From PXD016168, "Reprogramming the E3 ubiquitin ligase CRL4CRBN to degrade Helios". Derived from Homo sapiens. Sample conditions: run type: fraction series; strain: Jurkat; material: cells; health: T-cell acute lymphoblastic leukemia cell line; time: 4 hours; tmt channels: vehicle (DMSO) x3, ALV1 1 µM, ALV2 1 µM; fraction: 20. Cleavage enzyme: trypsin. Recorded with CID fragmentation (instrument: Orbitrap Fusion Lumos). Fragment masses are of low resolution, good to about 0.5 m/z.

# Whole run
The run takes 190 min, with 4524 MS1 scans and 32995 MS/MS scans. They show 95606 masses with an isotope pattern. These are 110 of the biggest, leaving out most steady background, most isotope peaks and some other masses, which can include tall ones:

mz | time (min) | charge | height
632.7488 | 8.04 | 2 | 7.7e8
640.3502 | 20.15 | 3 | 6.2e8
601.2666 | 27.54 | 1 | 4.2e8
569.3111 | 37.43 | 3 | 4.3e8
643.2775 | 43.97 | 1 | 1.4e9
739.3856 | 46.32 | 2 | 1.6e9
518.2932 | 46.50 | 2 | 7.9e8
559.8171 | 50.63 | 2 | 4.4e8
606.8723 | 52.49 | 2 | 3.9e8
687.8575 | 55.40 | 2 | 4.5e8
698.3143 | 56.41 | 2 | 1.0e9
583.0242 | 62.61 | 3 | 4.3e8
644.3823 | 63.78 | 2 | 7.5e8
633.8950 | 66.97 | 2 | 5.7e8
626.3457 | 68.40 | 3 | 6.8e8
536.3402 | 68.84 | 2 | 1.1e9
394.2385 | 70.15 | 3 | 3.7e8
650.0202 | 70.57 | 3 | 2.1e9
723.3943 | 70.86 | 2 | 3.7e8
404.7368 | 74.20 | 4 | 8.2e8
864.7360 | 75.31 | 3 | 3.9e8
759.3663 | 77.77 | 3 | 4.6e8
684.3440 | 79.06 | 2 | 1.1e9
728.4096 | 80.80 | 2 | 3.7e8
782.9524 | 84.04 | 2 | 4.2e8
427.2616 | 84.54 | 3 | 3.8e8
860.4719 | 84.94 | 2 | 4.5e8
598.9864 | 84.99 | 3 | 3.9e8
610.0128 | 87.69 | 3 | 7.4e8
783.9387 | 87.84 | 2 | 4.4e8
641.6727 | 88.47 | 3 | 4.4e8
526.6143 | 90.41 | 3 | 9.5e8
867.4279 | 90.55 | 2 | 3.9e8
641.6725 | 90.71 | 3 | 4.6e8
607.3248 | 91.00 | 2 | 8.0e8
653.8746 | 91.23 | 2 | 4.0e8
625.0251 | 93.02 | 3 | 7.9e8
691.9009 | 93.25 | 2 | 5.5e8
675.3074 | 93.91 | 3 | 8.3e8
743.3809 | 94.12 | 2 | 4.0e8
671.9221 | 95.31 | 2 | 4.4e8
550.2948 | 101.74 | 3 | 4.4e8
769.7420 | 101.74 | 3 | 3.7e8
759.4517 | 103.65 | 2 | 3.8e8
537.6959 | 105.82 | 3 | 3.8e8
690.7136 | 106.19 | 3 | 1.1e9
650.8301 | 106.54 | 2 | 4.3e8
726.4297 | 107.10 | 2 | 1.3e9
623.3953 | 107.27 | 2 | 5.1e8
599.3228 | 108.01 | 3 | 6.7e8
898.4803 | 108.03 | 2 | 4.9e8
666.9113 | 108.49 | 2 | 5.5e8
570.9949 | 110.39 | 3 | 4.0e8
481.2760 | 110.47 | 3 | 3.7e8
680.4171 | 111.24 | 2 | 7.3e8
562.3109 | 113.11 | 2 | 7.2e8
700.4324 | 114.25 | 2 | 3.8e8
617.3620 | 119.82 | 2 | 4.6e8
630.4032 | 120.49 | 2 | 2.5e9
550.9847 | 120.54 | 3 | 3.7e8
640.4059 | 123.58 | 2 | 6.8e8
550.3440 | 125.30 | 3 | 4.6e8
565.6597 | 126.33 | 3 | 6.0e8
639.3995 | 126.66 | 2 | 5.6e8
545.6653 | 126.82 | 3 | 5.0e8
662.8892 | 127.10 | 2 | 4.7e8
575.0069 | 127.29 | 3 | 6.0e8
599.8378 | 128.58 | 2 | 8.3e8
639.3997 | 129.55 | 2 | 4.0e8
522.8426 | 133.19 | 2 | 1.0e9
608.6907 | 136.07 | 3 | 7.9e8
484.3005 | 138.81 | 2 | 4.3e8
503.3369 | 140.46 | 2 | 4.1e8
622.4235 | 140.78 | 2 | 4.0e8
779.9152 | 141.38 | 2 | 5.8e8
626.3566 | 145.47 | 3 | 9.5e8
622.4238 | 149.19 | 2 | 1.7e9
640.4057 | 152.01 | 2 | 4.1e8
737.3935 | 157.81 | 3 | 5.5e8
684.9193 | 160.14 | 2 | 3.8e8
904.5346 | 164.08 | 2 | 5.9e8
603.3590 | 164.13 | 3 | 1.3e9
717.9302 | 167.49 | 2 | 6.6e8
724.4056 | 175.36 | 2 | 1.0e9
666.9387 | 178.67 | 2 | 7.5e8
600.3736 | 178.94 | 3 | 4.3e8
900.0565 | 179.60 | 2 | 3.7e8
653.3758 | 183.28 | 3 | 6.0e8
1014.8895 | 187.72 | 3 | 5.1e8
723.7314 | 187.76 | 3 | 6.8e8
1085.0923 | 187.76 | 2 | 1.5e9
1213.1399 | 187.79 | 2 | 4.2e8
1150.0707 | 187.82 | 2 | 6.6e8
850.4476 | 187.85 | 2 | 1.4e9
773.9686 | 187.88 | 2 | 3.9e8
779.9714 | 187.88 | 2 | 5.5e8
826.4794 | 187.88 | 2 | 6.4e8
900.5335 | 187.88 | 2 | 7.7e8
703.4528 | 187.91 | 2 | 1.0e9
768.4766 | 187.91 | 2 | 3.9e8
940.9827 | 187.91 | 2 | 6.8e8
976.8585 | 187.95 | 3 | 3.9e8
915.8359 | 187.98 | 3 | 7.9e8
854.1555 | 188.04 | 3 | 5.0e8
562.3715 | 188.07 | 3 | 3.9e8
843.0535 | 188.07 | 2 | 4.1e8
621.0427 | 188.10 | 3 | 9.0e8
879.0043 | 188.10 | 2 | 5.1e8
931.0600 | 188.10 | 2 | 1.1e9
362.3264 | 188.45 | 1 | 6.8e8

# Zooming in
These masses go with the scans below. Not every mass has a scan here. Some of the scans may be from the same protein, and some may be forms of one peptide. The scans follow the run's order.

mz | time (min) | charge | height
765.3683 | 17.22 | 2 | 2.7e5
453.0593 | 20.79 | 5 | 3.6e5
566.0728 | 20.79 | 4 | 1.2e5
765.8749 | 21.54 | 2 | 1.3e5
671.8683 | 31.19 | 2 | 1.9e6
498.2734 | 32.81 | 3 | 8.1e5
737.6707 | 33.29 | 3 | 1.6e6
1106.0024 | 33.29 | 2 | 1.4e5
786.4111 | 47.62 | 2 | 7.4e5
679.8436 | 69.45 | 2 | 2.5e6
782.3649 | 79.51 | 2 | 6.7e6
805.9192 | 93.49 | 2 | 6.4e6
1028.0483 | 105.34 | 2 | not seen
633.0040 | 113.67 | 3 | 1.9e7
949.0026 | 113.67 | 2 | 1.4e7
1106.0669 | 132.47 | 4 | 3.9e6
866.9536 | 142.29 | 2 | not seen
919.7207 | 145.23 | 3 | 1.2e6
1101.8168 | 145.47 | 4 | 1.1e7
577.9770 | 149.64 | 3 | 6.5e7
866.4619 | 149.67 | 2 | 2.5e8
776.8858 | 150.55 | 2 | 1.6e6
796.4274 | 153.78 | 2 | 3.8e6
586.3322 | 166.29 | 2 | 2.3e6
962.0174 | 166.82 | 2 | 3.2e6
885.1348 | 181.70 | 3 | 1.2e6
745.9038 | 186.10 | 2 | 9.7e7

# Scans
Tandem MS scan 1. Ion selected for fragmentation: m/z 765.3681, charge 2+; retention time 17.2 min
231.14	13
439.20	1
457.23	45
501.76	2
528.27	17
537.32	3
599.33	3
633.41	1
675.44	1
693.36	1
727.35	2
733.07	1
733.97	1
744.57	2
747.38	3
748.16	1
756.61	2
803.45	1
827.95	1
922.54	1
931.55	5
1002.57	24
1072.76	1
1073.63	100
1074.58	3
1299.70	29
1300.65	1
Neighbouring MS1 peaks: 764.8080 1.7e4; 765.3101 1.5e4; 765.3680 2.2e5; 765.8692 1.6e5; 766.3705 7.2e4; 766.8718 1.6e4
Labelled peaks: y2 at 231.14; y4 at 457.23; y5 at 528.27; y6 at 599.33; b4 at 675.44; b5 at 803.45; b6 at 931.55; b7 at 1002.57; b8 at 1073.63; b10 at 1299.70; precursor-H2O++ at 756.61; b8 isotope at 1074.58; b10 isotope at 1300.65
Best candidate: [+229.1629]-STEQQQAAPEPD - 99%

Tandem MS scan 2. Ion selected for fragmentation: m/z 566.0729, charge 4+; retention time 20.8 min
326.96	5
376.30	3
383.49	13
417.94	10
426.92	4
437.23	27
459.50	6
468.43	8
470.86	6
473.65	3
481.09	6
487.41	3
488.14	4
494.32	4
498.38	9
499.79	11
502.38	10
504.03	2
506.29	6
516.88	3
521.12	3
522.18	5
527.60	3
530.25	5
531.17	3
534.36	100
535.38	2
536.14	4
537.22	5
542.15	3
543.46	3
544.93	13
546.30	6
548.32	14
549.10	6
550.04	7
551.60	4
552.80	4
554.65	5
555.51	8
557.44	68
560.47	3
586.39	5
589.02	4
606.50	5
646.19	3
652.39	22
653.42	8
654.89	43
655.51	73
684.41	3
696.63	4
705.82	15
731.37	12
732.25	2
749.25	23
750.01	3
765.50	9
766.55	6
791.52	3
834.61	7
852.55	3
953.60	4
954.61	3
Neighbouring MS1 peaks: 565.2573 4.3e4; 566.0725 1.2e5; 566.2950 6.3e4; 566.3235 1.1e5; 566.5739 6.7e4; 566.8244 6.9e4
Labelled peaks: y4 at 506.29; y10++ at 654.89; y10+++ at 437.23; y11++ at 705.82; y12++ at 749.25; y12+++ at 499.79; b4 at 498.38; b6 at 652.39; b7 at 765.50; b7++ at 383.49; b8 at 852.55; b9 at 953.60; b6 isotope at 653.42; b9 isotope at 954.61
Best candidate: [+229.1629]-PGGGPGLSTPGGHPK[+229.1629]PPHR - 99%

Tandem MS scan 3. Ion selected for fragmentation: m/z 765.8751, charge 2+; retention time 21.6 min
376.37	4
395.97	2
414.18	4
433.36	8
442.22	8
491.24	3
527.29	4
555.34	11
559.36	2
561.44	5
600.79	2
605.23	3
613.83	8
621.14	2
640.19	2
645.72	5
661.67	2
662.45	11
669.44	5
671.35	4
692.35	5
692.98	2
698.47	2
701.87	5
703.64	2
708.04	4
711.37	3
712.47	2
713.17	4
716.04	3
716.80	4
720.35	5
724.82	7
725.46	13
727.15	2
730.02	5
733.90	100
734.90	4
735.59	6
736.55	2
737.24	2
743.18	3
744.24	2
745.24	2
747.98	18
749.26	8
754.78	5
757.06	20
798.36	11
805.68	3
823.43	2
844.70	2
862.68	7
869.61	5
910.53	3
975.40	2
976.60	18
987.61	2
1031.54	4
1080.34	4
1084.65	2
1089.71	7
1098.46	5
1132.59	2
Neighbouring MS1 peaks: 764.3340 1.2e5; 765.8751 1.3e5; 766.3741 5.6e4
Labelled peaks: y1 at 376.37; y2 at 433.36; y3 at 561.44; y4 at 662.45; y7 at 976.60; y8 at 1089.71; y9++ at 613.83; b3 at 442.22; b4 at 555.34; b5 at 669.44; b6 at 798.36; b9 at 1098.46; a3 at 414.18; a4 at 527.29; precursor-H2O++ at 757.06
Best candidate: [+42.0106]-M[+15.9949]DHLNEATQGK[+229.1629] - 99%

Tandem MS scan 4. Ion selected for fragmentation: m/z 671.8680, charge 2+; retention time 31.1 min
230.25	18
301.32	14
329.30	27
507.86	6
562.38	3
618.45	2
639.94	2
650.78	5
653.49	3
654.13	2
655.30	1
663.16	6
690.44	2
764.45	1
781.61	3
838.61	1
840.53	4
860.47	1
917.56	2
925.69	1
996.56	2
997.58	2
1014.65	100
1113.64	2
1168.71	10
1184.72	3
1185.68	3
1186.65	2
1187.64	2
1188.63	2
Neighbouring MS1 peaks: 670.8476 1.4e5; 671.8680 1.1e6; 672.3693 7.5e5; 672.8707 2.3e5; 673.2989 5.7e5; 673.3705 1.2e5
Labelled peaks: y5 at 562.38; y6 at 690.44; y9 at 917.56; y10 at 1014.65; y10++ at 507.86; b1 at 329.30; b5 at 653.49; b6 at 781.61; b7 at 838.61; b8 at 925.69; b10 at 1168.71; y10-H2O at 996.56; a1 at 301.32; precursor-H2O++ at 663.16
Best candidate: [+229.1629]-VPGGLQGSQDR - 99%

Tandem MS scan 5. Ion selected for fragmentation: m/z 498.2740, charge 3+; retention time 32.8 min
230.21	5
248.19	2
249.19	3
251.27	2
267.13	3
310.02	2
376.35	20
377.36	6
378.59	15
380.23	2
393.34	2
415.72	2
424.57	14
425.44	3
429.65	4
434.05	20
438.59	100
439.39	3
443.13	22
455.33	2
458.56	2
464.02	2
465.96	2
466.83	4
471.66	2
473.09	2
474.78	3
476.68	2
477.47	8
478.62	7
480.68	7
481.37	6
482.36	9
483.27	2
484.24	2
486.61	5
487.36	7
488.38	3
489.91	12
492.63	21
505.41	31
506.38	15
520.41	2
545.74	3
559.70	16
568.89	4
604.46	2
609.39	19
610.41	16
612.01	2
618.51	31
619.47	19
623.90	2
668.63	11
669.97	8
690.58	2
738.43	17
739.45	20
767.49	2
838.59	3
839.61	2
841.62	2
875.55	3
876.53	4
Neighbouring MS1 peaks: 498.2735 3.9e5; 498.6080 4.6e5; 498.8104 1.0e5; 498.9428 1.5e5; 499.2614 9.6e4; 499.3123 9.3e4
Labelled peaks: y1 at 376.35; y2 at 505.41; y3 at 618.51; y4++ at 378.59; y5++ at 443.13; b3 at 609.39; b4 at 738.43; b5 at 875.55; b5++ at 438.59; b7++ at 559.70; y2-H2O at 487.36; y5-H2O++ at 434.05; precursor-H2O+++ at 492.63; y1 isotope at 377.36
Best candidate: [+229.1629]-SYEEHLEK[+229.1629] - 99%

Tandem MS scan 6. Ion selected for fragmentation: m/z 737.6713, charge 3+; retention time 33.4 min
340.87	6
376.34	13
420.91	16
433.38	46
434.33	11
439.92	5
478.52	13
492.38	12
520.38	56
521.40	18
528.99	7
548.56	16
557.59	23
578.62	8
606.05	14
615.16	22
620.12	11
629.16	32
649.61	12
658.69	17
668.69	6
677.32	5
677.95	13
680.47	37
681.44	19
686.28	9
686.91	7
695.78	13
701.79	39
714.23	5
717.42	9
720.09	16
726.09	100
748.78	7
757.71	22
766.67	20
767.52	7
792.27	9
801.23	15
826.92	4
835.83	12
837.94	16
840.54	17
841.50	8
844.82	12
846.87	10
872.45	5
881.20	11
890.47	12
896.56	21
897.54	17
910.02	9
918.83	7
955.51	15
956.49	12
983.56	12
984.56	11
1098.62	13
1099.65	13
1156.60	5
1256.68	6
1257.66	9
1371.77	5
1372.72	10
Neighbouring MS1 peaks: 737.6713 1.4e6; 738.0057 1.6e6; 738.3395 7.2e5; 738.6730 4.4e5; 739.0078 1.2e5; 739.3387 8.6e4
Labelled peaks: y1 at 376.34; y2 at 433.38; y3 at 520.38; y5 at 840.54; y5++ at 420.91; y6 at 955.51; y6++ at 478.52; y7++ at 528.99; y8++ at 557.59; y9++ at 615.16; y10++ at 658.69; y15++ at 910.02; b2 at 492.38; b5 at 767.52; b6 at 896.56; b7 at 983.56; b8 at 1098.62; b9++ at 578.62; b10 at 1256.68; b10++ at 629.16; b11 at 1371.77; b11++ at 686.28; b10-H2O++ at 620.12; b11-H2O++ at 677.32; y4 or b4 at 680.47; y12++ or b12++ at 766.67; y2 isotope at 434.33; y3 isotope at 521.40; y5 isotope at 841.50
Best candidate: [+229.1629]-YVSTSESDGTDC[+57.0215]C[+57.0215]SGK[+229.1629] - 99%

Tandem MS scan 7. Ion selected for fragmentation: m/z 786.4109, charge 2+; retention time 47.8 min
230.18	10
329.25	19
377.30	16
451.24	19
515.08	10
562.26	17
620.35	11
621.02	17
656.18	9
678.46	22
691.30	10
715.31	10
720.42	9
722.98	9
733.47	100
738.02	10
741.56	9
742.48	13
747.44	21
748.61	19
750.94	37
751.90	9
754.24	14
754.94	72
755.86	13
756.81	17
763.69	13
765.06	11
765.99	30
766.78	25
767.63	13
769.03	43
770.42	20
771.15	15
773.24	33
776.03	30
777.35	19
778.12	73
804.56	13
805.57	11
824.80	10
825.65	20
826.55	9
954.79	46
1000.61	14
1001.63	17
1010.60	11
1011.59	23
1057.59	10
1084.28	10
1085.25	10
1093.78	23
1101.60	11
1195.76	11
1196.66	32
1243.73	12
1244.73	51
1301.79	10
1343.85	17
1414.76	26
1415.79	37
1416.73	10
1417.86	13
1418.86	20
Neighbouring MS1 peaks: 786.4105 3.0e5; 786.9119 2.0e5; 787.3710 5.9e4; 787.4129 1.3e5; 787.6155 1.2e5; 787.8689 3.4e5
Labelled peaks: y3 at 329.25; y5 at 515.08; y9 at 825.65; y12 at 1010.60; y14 at 1195.76; b1 at 377.30; b3 at 562.26; b6 at 747.44; b7 at 804.56; b9 at 1000.61; b10 at 1057.59; b12 at 1243.73; precursor-H2O++ at 777.35; y9 isotope at 826.55
Best candidate: [+229.1629]-FGQGGAGPVGGQ[+0.9840]GPR - 35%

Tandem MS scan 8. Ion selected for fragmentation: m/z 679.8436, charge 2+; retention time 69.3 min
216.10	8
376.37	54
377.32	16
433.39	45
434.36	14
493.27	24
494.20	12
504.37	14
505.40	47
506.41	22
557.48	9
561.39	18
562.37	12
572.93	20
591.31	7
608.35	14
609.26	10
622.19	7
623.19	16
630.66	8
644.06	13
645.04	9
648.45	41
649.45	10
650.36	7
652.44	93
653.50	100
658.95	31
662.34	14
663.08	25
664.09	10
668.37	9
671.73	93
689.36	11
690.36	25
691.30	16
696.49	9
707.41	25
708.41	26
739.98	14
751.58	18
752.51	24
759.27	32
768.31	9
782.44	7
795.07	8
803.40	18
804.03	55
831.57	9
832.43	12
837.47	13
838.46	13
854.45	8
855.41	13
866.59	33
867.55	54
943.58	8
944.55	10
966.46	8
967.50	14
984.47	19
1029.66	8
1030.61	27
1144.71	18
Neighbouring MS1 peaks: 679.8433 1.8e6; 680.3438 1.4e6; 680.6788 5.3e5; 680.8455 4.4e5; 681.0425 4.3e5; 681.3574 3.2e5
Labelled peaks: y1 at 376.37; y2 at 505.40; y3 at 652.44; y4 at 751.58; y5 at 866.59; y6 at 1029.66; y8++ at 623.19; b2 at 216.10; b4 at 493.27; b5 at 608.35; b6 at 707.41; b7 at 854.45; b5-NH3 at 591.31; b6-H2O at 689.36; b6-NH3 at 690.36; b7-NH3 at 837.47; b8-NH3 at 966.46; precursor-NH3++ at 671.73; y1 isotope at 377.32
Best candidate: NTNYDVFEK[+229.1629] - 99%

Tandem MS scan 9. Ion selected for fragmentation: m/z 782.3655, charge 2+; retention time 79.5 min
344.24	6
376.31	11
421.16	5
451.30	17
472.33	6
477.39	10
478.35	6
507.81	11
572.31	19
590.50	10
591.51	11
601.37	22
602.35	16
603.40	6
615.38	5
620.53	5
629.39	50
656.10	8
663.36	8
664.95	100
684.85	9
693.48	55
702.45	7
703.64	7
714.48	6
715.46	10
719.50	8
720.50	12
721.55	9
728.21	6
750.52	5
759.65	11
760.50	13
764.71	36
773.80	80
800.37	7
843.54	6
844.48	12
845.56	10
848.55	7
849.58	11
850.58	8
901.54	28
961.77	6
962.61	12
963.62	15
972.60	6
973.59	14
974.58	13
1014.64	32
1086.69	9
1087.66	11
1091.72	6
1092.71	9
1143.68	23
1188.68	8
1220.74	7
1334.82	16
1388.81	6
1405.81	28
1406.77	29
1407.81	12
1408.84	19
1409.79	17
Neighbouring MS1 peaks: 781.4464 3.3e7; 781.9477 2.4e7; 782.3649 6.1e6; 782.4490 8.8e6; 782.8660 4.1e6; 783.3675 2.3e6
Labelled peaks: y4 at 421.16; y6 at 663.36; y7 at 800.37; y8 at 963.62; b3 at 601.37; b5 at 901.54; b5++ at 451.30; b6 at 1014.64; b6++ at 507.81; b7 at 1143.68; b8++ at 629.39; b9++ at 664.95; b10++ at 693.48; precursor-H2O++ at 773.80
Best candidate: [+229.1629]-WANYHLENAGC[+57.0215] - 99%

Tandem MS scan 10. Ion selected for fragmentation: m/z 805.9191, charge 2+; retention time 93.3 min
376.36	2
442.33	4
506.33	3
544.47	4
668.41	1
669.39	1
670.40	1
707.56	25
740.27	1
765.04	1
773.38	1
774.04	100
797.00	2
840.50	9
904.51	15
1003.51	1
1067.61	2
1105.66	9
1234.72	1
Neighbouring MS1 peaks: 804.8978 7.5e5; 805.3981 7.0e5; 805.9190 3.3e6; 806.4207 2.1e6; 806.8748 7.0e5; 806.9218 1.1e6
Labelled peaks: y1 at 376.36; y3 at 544.47; y4 at 707.56; y7 at 1105.66; y8 at 1234.72; b2 at 506.33; b5 at 904.51; b6 at 1067.61; precursor-H2O++ at 797.00
Best candidate: [+229.1629]-M[+15.9949]EPWDYPAK[+229.1629] - 99%

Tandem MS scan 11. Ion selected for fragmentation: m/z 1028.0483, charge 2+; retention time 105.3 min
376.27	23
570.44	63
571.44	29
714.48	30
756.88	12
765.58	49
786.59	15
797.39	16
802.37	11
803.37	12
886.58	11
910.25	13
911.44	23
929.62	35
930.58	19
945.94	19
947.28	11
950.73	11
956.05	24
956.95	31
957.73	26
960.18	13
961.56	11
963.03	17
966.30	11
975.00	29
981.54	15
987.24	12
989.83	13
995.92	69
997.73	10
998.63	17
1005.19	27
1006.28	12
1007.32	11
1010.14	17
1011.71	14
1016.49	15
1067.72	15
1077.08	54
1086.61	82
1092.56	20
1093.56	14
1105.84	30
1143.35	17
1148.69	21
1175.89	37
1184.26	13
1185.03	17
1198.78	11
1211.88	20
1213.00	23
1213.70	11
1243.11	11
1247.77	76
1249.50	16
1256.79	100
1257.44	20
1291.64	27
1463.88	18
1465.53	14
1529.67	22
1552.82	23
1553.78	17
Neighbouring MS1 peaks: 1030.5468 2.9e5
Labelled peaks: none
Best candidate: none found

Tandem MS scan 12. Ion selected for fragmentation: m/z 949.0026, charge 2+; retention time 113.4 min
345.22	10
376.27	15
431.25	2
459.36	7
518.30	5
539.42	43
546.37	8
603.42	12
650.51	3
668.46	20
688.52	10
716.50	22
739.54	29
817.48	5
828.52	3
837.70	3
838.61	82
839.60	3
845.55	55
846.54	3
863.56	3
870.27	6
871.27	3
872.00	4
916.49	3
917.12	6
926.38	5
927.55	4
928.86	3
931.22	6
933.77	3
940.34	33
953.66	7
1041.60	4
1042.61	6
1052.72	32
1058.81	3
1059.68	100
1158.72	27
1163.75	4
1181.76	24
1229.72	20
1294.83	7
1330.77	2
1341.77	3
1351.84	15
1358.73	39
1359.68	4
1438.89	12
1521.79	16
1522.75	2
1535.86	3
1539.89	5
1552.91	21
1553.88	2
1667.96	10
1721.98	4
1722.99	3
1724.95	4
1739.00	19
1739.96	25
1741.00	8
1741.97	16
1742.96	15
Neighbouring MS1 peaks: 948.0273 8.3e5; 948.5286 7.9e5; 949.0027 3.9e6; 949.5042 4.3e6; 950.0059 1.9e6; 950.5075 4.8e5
Labelled peaks: y1 at 376.27; y2 at 539.42; y3 at 668.46; y4 at 739.54; y5 at 838.61; y6 at 953.66; y7 at 1052.72; y8 at 1181.76; y9 at 1294.83; y10 at 1351.84; y11 at 1438.89; y12 at 1552.91; b1 at 345.22; b2 at 459.36; b3 at 546.37; b4 at 603.42; b5 at 716.50; b6 at 845.55; b8 at 1059.68; b9 at 1158.72; b10 at 1229.72; b11 at 1358.73; b12 at 1521.79; y3-H2O at 650.51; y8-H2O at 1163.75; y12-NH3 at 1535.86; b6-NH3 at 828.52; b8-H2O at 1041.60; b8-NH3 at 1042.61; b11-NH3 at 1341.77; a2 at 431.25; a3 at 518.30; a5 at 688.52; a6 at 817.48; a11 at 1330.77; precursor-H2O++ at 940.34; y5 isotope at 839.60; b6 isotope at 846.54; b11 isotope at 1359.68; b12 isotope at 1522.75; y12 isotope at 1553.88
Best candidate: [+229.1629]-DNSGLEVDVAEYK[+229.1629] - 99%

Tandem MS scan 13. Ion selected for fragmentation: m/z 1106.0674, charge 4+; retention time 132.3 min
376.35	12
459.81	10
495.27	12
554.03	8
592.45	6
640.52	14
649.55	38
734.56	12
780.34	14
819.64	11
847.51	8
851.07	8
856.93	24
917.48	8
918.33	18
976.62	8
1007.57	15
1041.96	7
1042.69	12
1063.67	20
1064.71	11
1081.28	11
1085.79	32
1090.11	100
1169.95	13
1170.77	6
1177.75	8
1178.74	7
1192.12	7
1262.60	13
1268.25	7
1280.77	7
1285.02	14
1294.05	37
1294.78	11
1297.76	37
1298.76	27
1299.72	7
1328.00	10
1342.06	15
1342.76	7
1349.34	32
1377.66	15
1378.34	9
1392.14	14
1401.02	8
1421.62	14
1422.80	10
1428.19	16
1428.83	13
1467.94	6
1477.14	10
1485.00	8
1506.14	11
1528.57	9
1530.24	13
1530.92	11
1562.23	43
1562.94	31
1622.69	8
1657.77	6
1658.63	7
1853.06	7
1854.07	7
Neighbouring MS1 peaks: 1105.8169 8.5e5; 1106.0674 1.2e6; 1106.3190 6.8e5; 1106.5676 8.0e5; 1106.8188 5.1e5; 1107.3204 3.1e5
Labelled peaks: y1 at 376.35; y5 at 847.51; y6 at 976.62; y7 at 1063.67; y9 at 1297.76; y9++ at 649.55; y11 at 1467.94; y11++ at 734.56; y13++ at 819.64; y15++ at 917.48; y17++ at 1169.95; y19++ at 1285.02; y19+++ at 856.93; y21++ at 1377.66; y22++ at 1428.19; y23++ at 1485.00; y24++ at 1528.57; y26++ at 1622.69; y27++ at 1657.77; b4 at 592.45; b9 at 1007.57; b10++ at 554.03; b11 at 1177.75; b18 at 1853.06; b20++ at 1041.96; b22++ at 1294.05; b24++ at 1392.14; b27++ at 1506.14; b28++ at 1562.23; b32+++ at 1192.12; b34+++ at 1268.25; b36+++ at 1349.34; y9-NH3 at 1280.77; y7 isotope at 1064.71; b11 isotope at 1178.74; y9 isotope at 1298.76; b18 isotope at 1854.07
Best candidate: [+229.1629]-TGGM[+15.9949]EGGTAVATSSLTADN[+0.9840]DFK[+229.1629]PVGIGLPHSENNQDK[+229.1629] picked at isotope +1 - 90%

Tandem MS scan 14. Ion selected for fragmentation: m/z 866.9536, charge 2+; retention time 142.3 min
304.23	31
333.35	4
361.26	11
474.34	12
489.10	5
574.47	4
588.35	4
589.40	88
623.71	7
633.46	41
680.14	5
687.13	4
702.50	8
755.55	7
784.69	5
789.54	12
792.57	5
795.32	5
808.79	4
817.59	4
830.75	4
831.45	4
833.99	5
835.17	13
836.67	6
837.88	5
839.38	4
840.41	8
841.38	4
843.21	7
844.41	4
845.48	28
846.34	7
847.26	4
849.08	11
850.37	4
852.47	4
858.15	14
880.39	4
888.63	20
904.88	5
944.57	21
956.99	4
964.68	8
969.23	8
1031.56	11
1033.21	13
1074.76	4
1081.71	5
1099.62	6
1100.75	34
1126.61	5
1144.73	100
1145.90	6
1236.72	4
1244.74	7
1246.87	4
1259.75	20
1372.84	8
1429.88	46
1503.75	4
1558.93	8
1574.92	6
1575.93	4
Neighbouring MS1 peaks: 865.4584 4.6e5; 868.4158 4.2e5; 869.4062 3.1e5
Labelled peaks: y2 at 304.23; y5 at 633.46; y7 at 845.48; y8 at 944.57; y9 at 1031.56; y10 at 1144.73; y11 at 1259.75; y12 at 1372.84; y12++ at 687.13; b1 at 361.26; b2 at 474.34; b3 at 589.40; b4 at 702.50; b5 at 789.54; b6 at 888.63; b8 at 1100.75; b11 at 1429.88; b12 at 1558.93; y10-H2O at 1126.61; a1 at 333.35; precursor-H2O++ at 858.15; y7 isotope at 846.34; y10 isotope at 1145.90
Best candidate: [+229.1629]-MIN[+0.9840]LSVPDTIDER - 99%

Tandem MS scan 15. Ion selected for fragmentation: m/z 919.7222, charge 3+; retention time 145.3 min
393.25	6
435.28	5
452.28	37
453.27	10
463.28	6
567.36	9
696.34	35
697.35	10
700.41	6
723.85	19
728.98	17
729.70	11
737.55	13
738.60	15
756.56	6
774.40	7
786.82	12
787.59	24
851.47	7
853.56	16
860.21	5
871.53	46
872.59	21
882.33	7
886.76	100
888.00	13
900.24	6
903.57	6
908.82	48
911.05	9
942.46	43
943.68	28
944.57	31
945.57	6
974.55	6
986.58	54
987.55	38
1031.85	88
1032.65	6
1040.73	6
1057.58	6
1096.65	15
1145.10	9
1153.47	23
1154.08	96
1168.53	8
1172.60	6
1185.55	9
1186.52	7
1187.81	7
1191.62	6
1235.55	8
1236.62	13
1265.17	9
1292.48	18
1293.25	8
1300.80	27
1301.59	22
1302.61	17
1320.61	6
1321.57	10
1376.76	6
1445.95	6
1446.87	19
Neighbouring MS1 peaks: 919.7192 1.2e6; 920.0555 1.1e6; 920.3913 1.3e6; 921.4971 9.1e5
Labelled peaks: y3 at 452.28; y4 at 567.36; y5 at 696.34; y7 at 942.46; y8 at 1057.58; y9 at 1185.55; y11++ at 728.98; y13++ at 886.76; y17++ at 1187.81; b4 at 756.56; b5 at 871.53; b6 at 986.58; b7 at 1172.60; b9++ at 729.70; b10++ at 786.82; b12++ at 908.82; b14++ at 1031.85; b16++ at 1153.47; b18++ at 1292.48; y3-NH3 at 435.28; y9-NH3 at 1168.53; b5-H2O at 853.56; y3 isotope at 453.27; y5 isotope at 697.35; b5 isotope at 872.59; b6 isotope at 987.55; y9 isotope at 1186.52
Best candidate: [+229.1629]-GPWWDDWERDQDMDEDYNR - 99%

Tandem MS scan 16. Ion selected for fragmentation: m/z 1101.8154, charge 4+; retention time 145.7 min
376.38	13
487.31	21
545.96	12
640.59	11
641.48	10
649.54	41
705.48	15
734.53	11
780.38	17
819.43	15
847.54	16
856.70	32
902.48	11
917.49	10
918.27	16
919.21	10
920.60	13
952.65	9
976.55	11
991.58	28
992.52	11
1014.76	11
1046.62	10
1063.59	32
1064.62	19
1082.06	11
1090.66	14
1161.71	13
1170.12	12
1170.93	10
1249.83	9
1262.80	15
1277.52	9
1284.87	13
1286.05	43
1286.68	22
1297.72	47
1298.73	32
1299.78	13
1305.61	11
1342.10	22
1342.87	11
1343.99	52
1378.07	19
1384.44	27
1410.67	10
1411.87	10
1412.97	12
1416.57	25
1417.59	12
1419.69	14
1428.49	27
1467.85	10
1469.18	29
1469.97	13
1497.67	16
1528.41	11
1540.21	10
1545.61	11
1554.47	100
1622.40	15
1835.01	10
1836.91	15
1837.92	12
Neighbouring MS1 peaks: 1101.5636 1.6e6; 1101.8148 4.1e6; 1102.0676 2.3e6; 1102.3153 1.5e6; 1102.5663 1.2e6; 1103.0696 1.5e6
Labelled peaks: y1 at 376.38; y5 at 847.54; y6 at 976.55; y7 at 1063.59; y9 at 1297.72; y9++ at 649.54; y10 at 1410.67; y11 at 1467.85; y19++ at 1284.87; y21++ at 1378.07; y22++ at 1428.49; y22+++ at 952.65; y24++ at 1528.41; y26++ at 1622.40; y26+++ at 1082.06; b5 at 705.48; b7 at 819.43; b8 at 920.60; b9 at 991.58; b10 at 1090.66; b10++ at 545.96; b11 at 1161.71; b18 at 1836.91; b22++ at 1286.05; b24++ at 1384.44; b25++ at 1412.97; b26++ at 1469.18; b28++ at 1554.47; b35+++ at 1305.61; b36+++ at 1343.99; y7-NH3 at 1046.62; b8-H2O at 902.48; b28-H2O++ at 1545.61; y11++ or a6 at 734.53; b12 or b34+++ at 1262.80; b9 isotope at 992.52; y7 isotope at 1064.62; y9 isotope at 1298.73; b18 isotope at 1837.92
Best candidate: [+229.1629]-TGGMEGGTAVATSSLTADN[+0.9840]DFK[+229.1629]PVGIGLPHSENNQDK[+229.1629] - 75%

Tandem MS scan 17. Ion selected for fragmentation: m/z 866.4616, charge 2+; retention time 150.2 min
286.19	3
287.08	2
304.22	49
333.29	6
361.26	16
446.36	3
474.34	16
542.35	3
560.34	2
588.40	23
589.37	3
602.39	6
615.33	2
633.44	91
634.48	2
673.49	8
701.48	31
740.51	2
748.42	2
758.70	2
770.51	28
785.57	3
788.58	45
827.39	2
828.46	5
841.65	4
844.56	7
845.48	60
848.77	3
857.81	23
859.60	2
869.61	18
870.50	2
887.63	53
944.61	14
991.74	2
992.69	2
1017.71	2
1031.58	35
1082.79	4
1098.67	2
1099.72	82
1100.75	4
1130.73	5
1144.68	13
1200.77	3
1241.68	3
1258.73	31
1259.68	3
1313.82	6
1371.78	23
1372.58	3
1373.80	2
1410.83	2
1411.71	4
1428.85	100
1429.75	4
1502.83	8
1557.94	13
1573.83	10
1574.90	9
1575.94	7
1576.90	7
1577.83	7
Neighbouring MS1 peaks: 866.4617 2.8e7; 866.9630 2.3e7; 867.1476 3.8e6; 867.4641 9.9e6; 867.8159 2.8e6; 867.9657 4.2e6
Relative to scan 14, the neutral mass is about 0.98 Da lighter. Shared peaks include that scan's b1, b2, y2, y5, y7, y8, y9 and y10.
Labelled peaks: y2 at 304.22; y5 at 633.44; y6 at 748.42; y7 at 845.48; y8 at 944.61; y9 at 1031.58; y10 at 1144.68; y11 at 1258.73; y12 at 1371.78; b1 at 361.26; b2 at 474.34; b3 at 588.40; b4 at 701.48; b5 at 788.58; b6 at 887.63; b8 at 1099.72; b9 at 1200.77; b10 at 1313.82; b11 at 1428.85; b12 at 1557.94; y2-H2O at 286.19; y5-H2O at 615.33; y7-H2O at 827.39; y7-NH3 at 828.46; y11-NH3 at 1241.68; b5-H2O at 770.51; b6-H2O at 869.61; b8-NH3 at 1082.79; b11-H2O at 1410.83; a1 at 333.29; a2 at 446.36; a3 at 560.34; a4 at 673.49; a6 at 859.60; precursor-H2O++ at 857.81; b3 isotope at 589.37; y5 isotope at 634.48; b8 isotope at 1100.75; y11 isotope at 1259.68; b11 isotope at 1429.75
Best candidate: [+229.1629]-MINLSVPDTIDER - 99%

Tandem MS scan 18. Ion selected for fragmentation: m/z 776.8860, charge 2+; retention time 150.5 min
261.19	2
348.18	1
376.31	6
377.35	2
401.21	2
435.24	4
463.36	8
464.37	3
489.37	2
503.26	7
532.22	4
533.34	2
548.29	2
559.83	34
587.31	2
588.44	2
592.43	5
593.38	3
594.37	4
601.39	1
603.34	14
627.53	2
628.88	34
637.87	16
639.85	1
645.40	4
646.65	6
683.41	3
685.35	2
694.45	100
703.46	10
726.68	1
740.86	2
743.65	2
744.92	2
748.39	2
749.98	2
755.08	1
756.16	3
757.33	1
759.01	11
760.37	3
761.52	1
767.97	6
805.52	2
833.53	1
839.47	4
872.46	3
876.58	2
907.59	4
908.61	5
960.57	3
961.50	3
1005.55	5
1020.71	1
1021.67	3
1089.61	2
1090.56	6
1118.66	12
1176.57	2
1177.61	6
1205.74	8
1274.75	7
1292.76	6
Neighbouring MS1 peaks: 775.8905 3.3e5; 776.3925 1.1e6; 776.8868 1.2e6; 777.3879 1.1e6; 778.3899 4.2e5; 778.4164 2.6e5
Labelled peaks: y2 at 261.19; y4 at 435.24; y7 at 805.52; b4 at 748.39; b6 at 1005.55; b7 at 1118.66; b8 at 1205.74; b9 at 1292.76; b9-H2O at 1274.75; a7 at 1090.56; precursor-H2O++ at 767.97
Best candidate: [+229.1629]-EELM[+15.9949]QELSSLE - 90%

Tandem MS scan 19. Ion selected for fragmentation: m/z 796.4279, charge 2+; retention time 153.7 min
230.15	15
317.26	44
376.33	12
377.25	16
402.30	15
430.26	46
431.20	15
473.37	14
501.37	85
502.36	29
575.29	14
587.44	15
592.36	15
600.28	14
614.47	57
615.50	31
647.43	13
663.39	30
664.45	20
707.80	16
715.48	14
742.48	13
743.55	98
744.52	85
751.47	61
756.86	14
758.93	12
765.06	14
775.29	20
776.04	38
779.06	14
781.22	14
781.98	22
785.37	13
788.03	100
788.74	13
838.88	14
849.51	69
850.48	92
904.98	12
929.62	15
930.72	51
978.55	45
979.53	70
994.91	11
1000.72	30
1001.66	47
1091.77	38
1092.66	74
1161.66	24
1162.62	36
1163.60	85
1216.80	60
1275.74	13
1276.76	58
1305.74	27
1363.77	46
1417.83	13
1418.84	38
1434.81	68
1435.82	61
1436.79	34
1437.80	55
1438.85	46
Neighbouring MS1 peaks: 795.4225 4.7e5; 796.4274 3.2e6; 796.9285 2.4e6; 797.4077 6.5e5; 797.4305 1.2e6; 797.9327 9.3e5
Labelled peaks: y5 at 592.36; y6 at 663.39; y7 at 849.51; y8 at 978.55; y9 at 1091.77; y10 at 1162.62; y11 at 1275.74; b1 at 317.26; b2 at 430.26; b3 at 501.37; b4 at 614.47; b5 at 743.55; b6 at 929.62; b7 at 1000.72; b11 at 1417.83; y5-NH3 at 575.29; a2 at 402.30; a3 at 473.37; a5 at 715.48; b2 isotope at 431.20; b3 isotope at 502.36; b4 isotope at 615.50
Best candidate: [+229.1629]-SLALEWAC[+57.0215]SGIR - 99%

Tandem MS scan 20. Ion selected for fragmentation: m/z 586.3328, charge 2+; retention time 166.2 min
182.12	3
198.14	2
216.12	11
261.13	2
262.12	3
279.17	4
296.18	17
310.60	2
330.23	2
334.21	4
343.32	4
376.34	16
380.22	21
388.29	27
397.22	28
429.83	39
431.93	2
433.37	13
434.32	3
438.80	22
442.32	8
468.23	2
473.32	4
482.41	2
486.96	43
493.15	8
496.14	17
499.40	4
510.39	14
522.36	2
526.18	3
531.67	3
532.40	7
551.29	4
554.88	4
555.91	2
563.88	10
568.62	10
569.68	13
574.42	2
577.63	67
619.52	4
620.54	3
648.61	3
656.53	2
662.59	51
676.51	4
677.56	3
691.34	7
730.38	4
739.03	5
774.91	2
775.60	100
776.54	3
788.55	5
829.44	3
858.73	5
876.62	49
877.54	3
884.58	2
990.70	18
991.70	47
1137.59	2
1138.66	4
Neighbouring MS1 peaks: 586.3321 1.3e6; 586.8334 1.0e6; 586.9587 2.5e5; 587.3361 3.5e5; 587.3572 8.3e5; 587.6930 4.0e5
Labelled peaks: y1 at 182.12; y2 at 296.18; y3 at 397.22; y4 at 510.39; y6 at 730.38; y7 at 829.44; b1 at 343.32; b2 at 442.32; b3 at 499.40; b4 at 662.59; b5 at 775.60; b6 at 876.62; b7 at 990.70; y2-NH3 at 279.17; y3-NH3 at 380.22; b3-NH3 at 482.41; b6-H2O at 858.73; precursor-H2O++ at 577.63; b5 isotope at 776.54; b6 isotope at 877.54
Best candidate: [+229.1629]-LVGYITNY - 99%

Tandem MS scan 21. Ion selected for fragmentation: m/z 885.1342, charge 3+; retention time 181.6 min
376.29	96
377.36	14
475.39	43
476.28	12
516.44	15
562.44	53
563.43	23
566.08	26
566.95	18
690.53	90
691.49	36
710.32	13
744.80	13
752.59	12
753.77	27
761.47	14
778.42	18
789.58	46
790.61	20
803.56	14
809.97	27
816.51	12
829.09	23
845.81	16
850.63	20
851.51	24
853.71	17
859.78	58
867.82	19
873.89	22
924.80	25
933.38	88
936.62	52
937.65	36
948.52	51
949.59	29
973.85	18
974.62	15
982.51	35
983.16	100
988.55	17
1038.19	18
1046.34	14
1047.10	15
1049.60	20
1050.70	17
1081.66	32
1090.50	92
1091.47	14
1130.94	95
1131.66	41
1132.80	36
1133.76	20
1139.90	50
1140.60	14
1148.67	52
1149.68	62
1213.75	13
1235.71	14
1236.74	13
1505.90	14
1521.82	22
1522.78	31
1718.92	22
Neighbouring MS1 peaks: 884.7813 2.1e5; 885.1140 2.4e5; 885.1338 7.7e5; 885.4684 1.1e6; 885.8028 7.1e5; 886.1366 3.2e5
Labelled peaks: y1 at 376.29; y2 at 475.39; y3 at 562.44; y4 at 690.53; y5 at 789.58; y6 at 936.62; y11++ at 710.32; y12 at 1505.90; y12++ at 753.77; y14++ at 853.71; b5 at 778.42; b7 at 948.52; b8 at 1049.60; b9 at 1148.67; b10 at 1235.71; b13 at 1521.82; b14++ at 809.97; b15++ at 859.78; b16++ at 933.38; b17++ at 982.51; b19++ at 1090.50; b20++ at 1139.90; b9-NH3 at 1131.66; b13-H2O++ at 752.59; b15-H2O++ at 850.63; b13++ or b5-NH3 at 761.47; y1 isotope at 377.36; y2 isotope at 476.28; y3 isotope at 563.43; y4 isotope at 691.49; y5 isotope at 790.61; y6 isotope at 937.65; b7 isotope at 949.59; b8 isotope at 1050.70; b10 isotope at 1236.74
Best candidate: [+229.1629]-DDNGFGLTVSGDNPVFVQSVK[+229.1629] - 99%

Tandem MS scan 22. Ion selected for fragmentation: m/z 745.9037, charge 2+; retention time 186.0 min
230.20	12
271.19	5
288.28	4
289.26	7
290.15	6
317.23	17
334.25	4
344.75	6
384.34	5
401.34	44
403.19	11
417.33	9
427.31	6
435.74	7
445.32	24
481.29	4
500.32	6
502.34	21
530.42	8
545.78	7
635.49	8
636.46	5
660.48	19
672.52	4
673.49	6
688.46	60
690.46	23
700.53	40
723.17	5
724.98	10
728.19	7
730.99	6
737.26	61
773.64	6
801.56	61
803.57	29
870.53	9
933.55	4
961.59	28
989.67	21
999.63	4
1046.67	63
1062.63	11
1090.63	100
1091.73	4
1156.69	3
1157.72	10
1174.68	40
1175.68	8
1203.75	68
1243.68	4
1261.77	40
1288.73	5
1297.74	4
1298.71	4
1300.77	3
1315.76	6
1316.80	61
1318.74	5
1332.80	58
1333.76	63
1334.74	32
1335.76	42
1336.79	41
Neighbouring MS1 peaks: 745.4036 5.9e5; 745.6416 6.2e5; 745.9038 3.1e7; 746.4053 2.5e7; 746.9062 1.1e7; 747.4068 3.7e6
Labelled peaks: y2 at 288.28; y3 at 401.34; y4 at 530.42; y5 at 690.46; y6 at 803.57; y7 at 989.67; y8 at 1046.67; y9 at 1174.68; b1 at 317.23; b2 at 445.32; b3 at 502.34; b4 at 688.46; b5 at 801.56; b6 at 961.59; b7 at 1090.63; b8 at 1203.75; b9 at 1316.80; y2-NH3 at 271.19; y3-NH3 at 384.34; y5-H2O at 672.52; y5-NH3 at 673.49; y9-H2O at 1156.69; y9-NH3 at 1157.72; b2-H2O at 427.31; b9-H2O at 1298.71; a1 at 289.26; a2 at 417.33; a4 at 660.48; a5 at 773.64; a6 at 933.55; a7 at 1062.63; a9 at 1288.73; precursor-H2O++ at 737.26; b7 isotope at 1091.73
Best candidate: [+229.1629]-SQGWLC[+57.0215]ELLR - 99%

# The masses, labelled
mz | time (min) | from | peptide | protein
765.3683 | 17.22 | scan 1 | [+229.1629]-STEQQQAAPEPD | YLPM1
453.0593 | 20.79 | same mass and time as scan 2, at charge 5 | [+229.1629]-PGGGPGLSTPGGHPK[+229.1629]PPHR | SFPQ
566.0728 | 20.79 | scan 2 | [+229.1629]-PGGGPGLSTPGGHPK[+229.1629]PPHR | SFPQ
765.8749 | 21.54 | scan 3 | [+42.0106]-M[+15.9949]DHLNEATQGK[+229.1629] | SATB1
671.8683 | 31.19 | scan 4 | [+229.1629]-VPGGLQGSQDR | YLPM1
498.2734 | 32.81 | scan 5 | [+229.1629]-SYEEHLEK[+229.1629] | MRPS15
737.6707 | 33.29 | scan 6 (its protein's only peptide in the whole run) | [+229.1629]-YVSTSESDGTDC[+57.0215]C[+57.0215]SGK[+229.1629] | PDE3B (rests on one peptide)
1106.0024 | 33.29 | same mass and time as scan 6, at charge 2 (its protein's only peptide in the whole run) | [+229.1629]-YVSTSESDGTDC[+57.0215]C[+57.0215]SGK[+229.1629] | PDE3B (rests on one peptide)
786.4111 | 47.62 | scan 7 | [+229.1629]-FGQGGAGPVGGQ[+0.9840]GPR (only a guess) | SFPQ, if the peptide is right
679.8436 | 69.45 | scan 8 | NTNYDVFEK[+229.1629] | MRPS15
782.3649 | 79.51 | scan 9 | [+229.1629]-WANYHLENAGC[+57.0215] | LCP1
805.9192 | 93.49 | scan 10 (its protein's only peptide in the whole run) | [+229.1629]-M[+15.9949]EPWDYPAK[+229.1629] | MRPS34 (rests on one peptide)
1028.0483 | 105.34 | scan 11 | not assigned | -
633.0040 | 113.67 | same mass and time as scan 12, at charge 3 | [+229.1629]-DNSGLEVDVAEYK[+229.1629] | SATB1
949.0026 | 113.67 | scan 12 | [+229.1629]-DNSGLEVDVAEYK[+229.1629] | SATB1
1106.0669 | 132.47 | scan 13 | [+229.1629]-TGGM[+15.9949]EGGTAVATSSLTADN[+0.9840]DFK[+229.1629]PVGIGLPHSENNQDK[+229.1629] picked at isotope +1 | YLPM1
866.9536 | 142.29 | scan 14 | [+229.1629]-MIN[+0.9840]LSVPDTIDER | LCP1 (or a close relative)
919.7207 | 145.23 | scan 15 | [+229.1629]-GPWWDDWERDQDMDEDYNR | YLPM1
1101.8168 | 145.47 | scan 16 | [+229.1629]-TGGMEGGTAVATSSLTADN[+0.9840]DFK[+229.1629]PVGIGLPHSENNQDK[+229.1629] (uncertain) | YLPM1, if the peptide is right
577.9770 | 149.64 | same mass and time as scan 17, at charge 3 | [+229.1629]-MINLSVPDTIDER | LCP1 (or a close relative)
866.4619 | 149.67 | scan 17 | [+229.1629]-MINLSVPDTIDER | LCP1 (or a close relative)
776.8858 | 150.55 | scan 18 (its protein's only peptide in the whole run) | [+229.1629]-EELM[+15.9949]QELSSLE | BRCC3 (rests on one peptide)
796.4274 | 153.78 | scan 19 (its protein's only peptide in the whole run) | [+229.1629]-SLALEWAC[+57.0215]SGIR | PECR (rests on one peptide)
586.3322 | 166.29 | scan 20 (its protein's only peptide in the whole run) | [+229.1629]-LVGYITNY | CHAC2 (rests on one peptide)
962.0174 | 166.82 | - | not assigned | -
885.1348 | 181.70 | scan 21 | [+229.1629]-DDNGFGLTVSGDNPVFVQSVK[+229.1629] | ARHGEF12
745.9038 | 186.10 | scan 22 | [+229.1629]-SQGWLC[+57.0215]ELLR | SATB1 (or a close relative)

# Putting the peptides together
- Scans 1, 4, 13 and 15: 4 peptides of YLP motif-containing protein 1 (YLPM1, P49750). These scans cover residues 273-284, 962-998, 1093-1103 and 1262-1280 of its 2146 residues. Scan 16 may belong here too.
- Scans 3, 12 and 22: 3 peptides of DNA-binding protein SATB1 (SATB1, Q01826). These scans cover residues 1-11, 524-533 and 708-720 of its 763 residues. 1 of the peptides could also come from a close relative.
- Scans 5 and 8: 2 peptides of Small ribosomal subunit protein uS15m (MRPS15, P82914). These scans cover residues 138-145 and 172-180 of its 257 residues.
- Scans 9, 14 and 17: 2 peptides of Plastin-2 (LCP1, P13796). These scans cover residues 166-178 and 273-283 of its 627 residues. 1 of the peptides could also come from a close relative.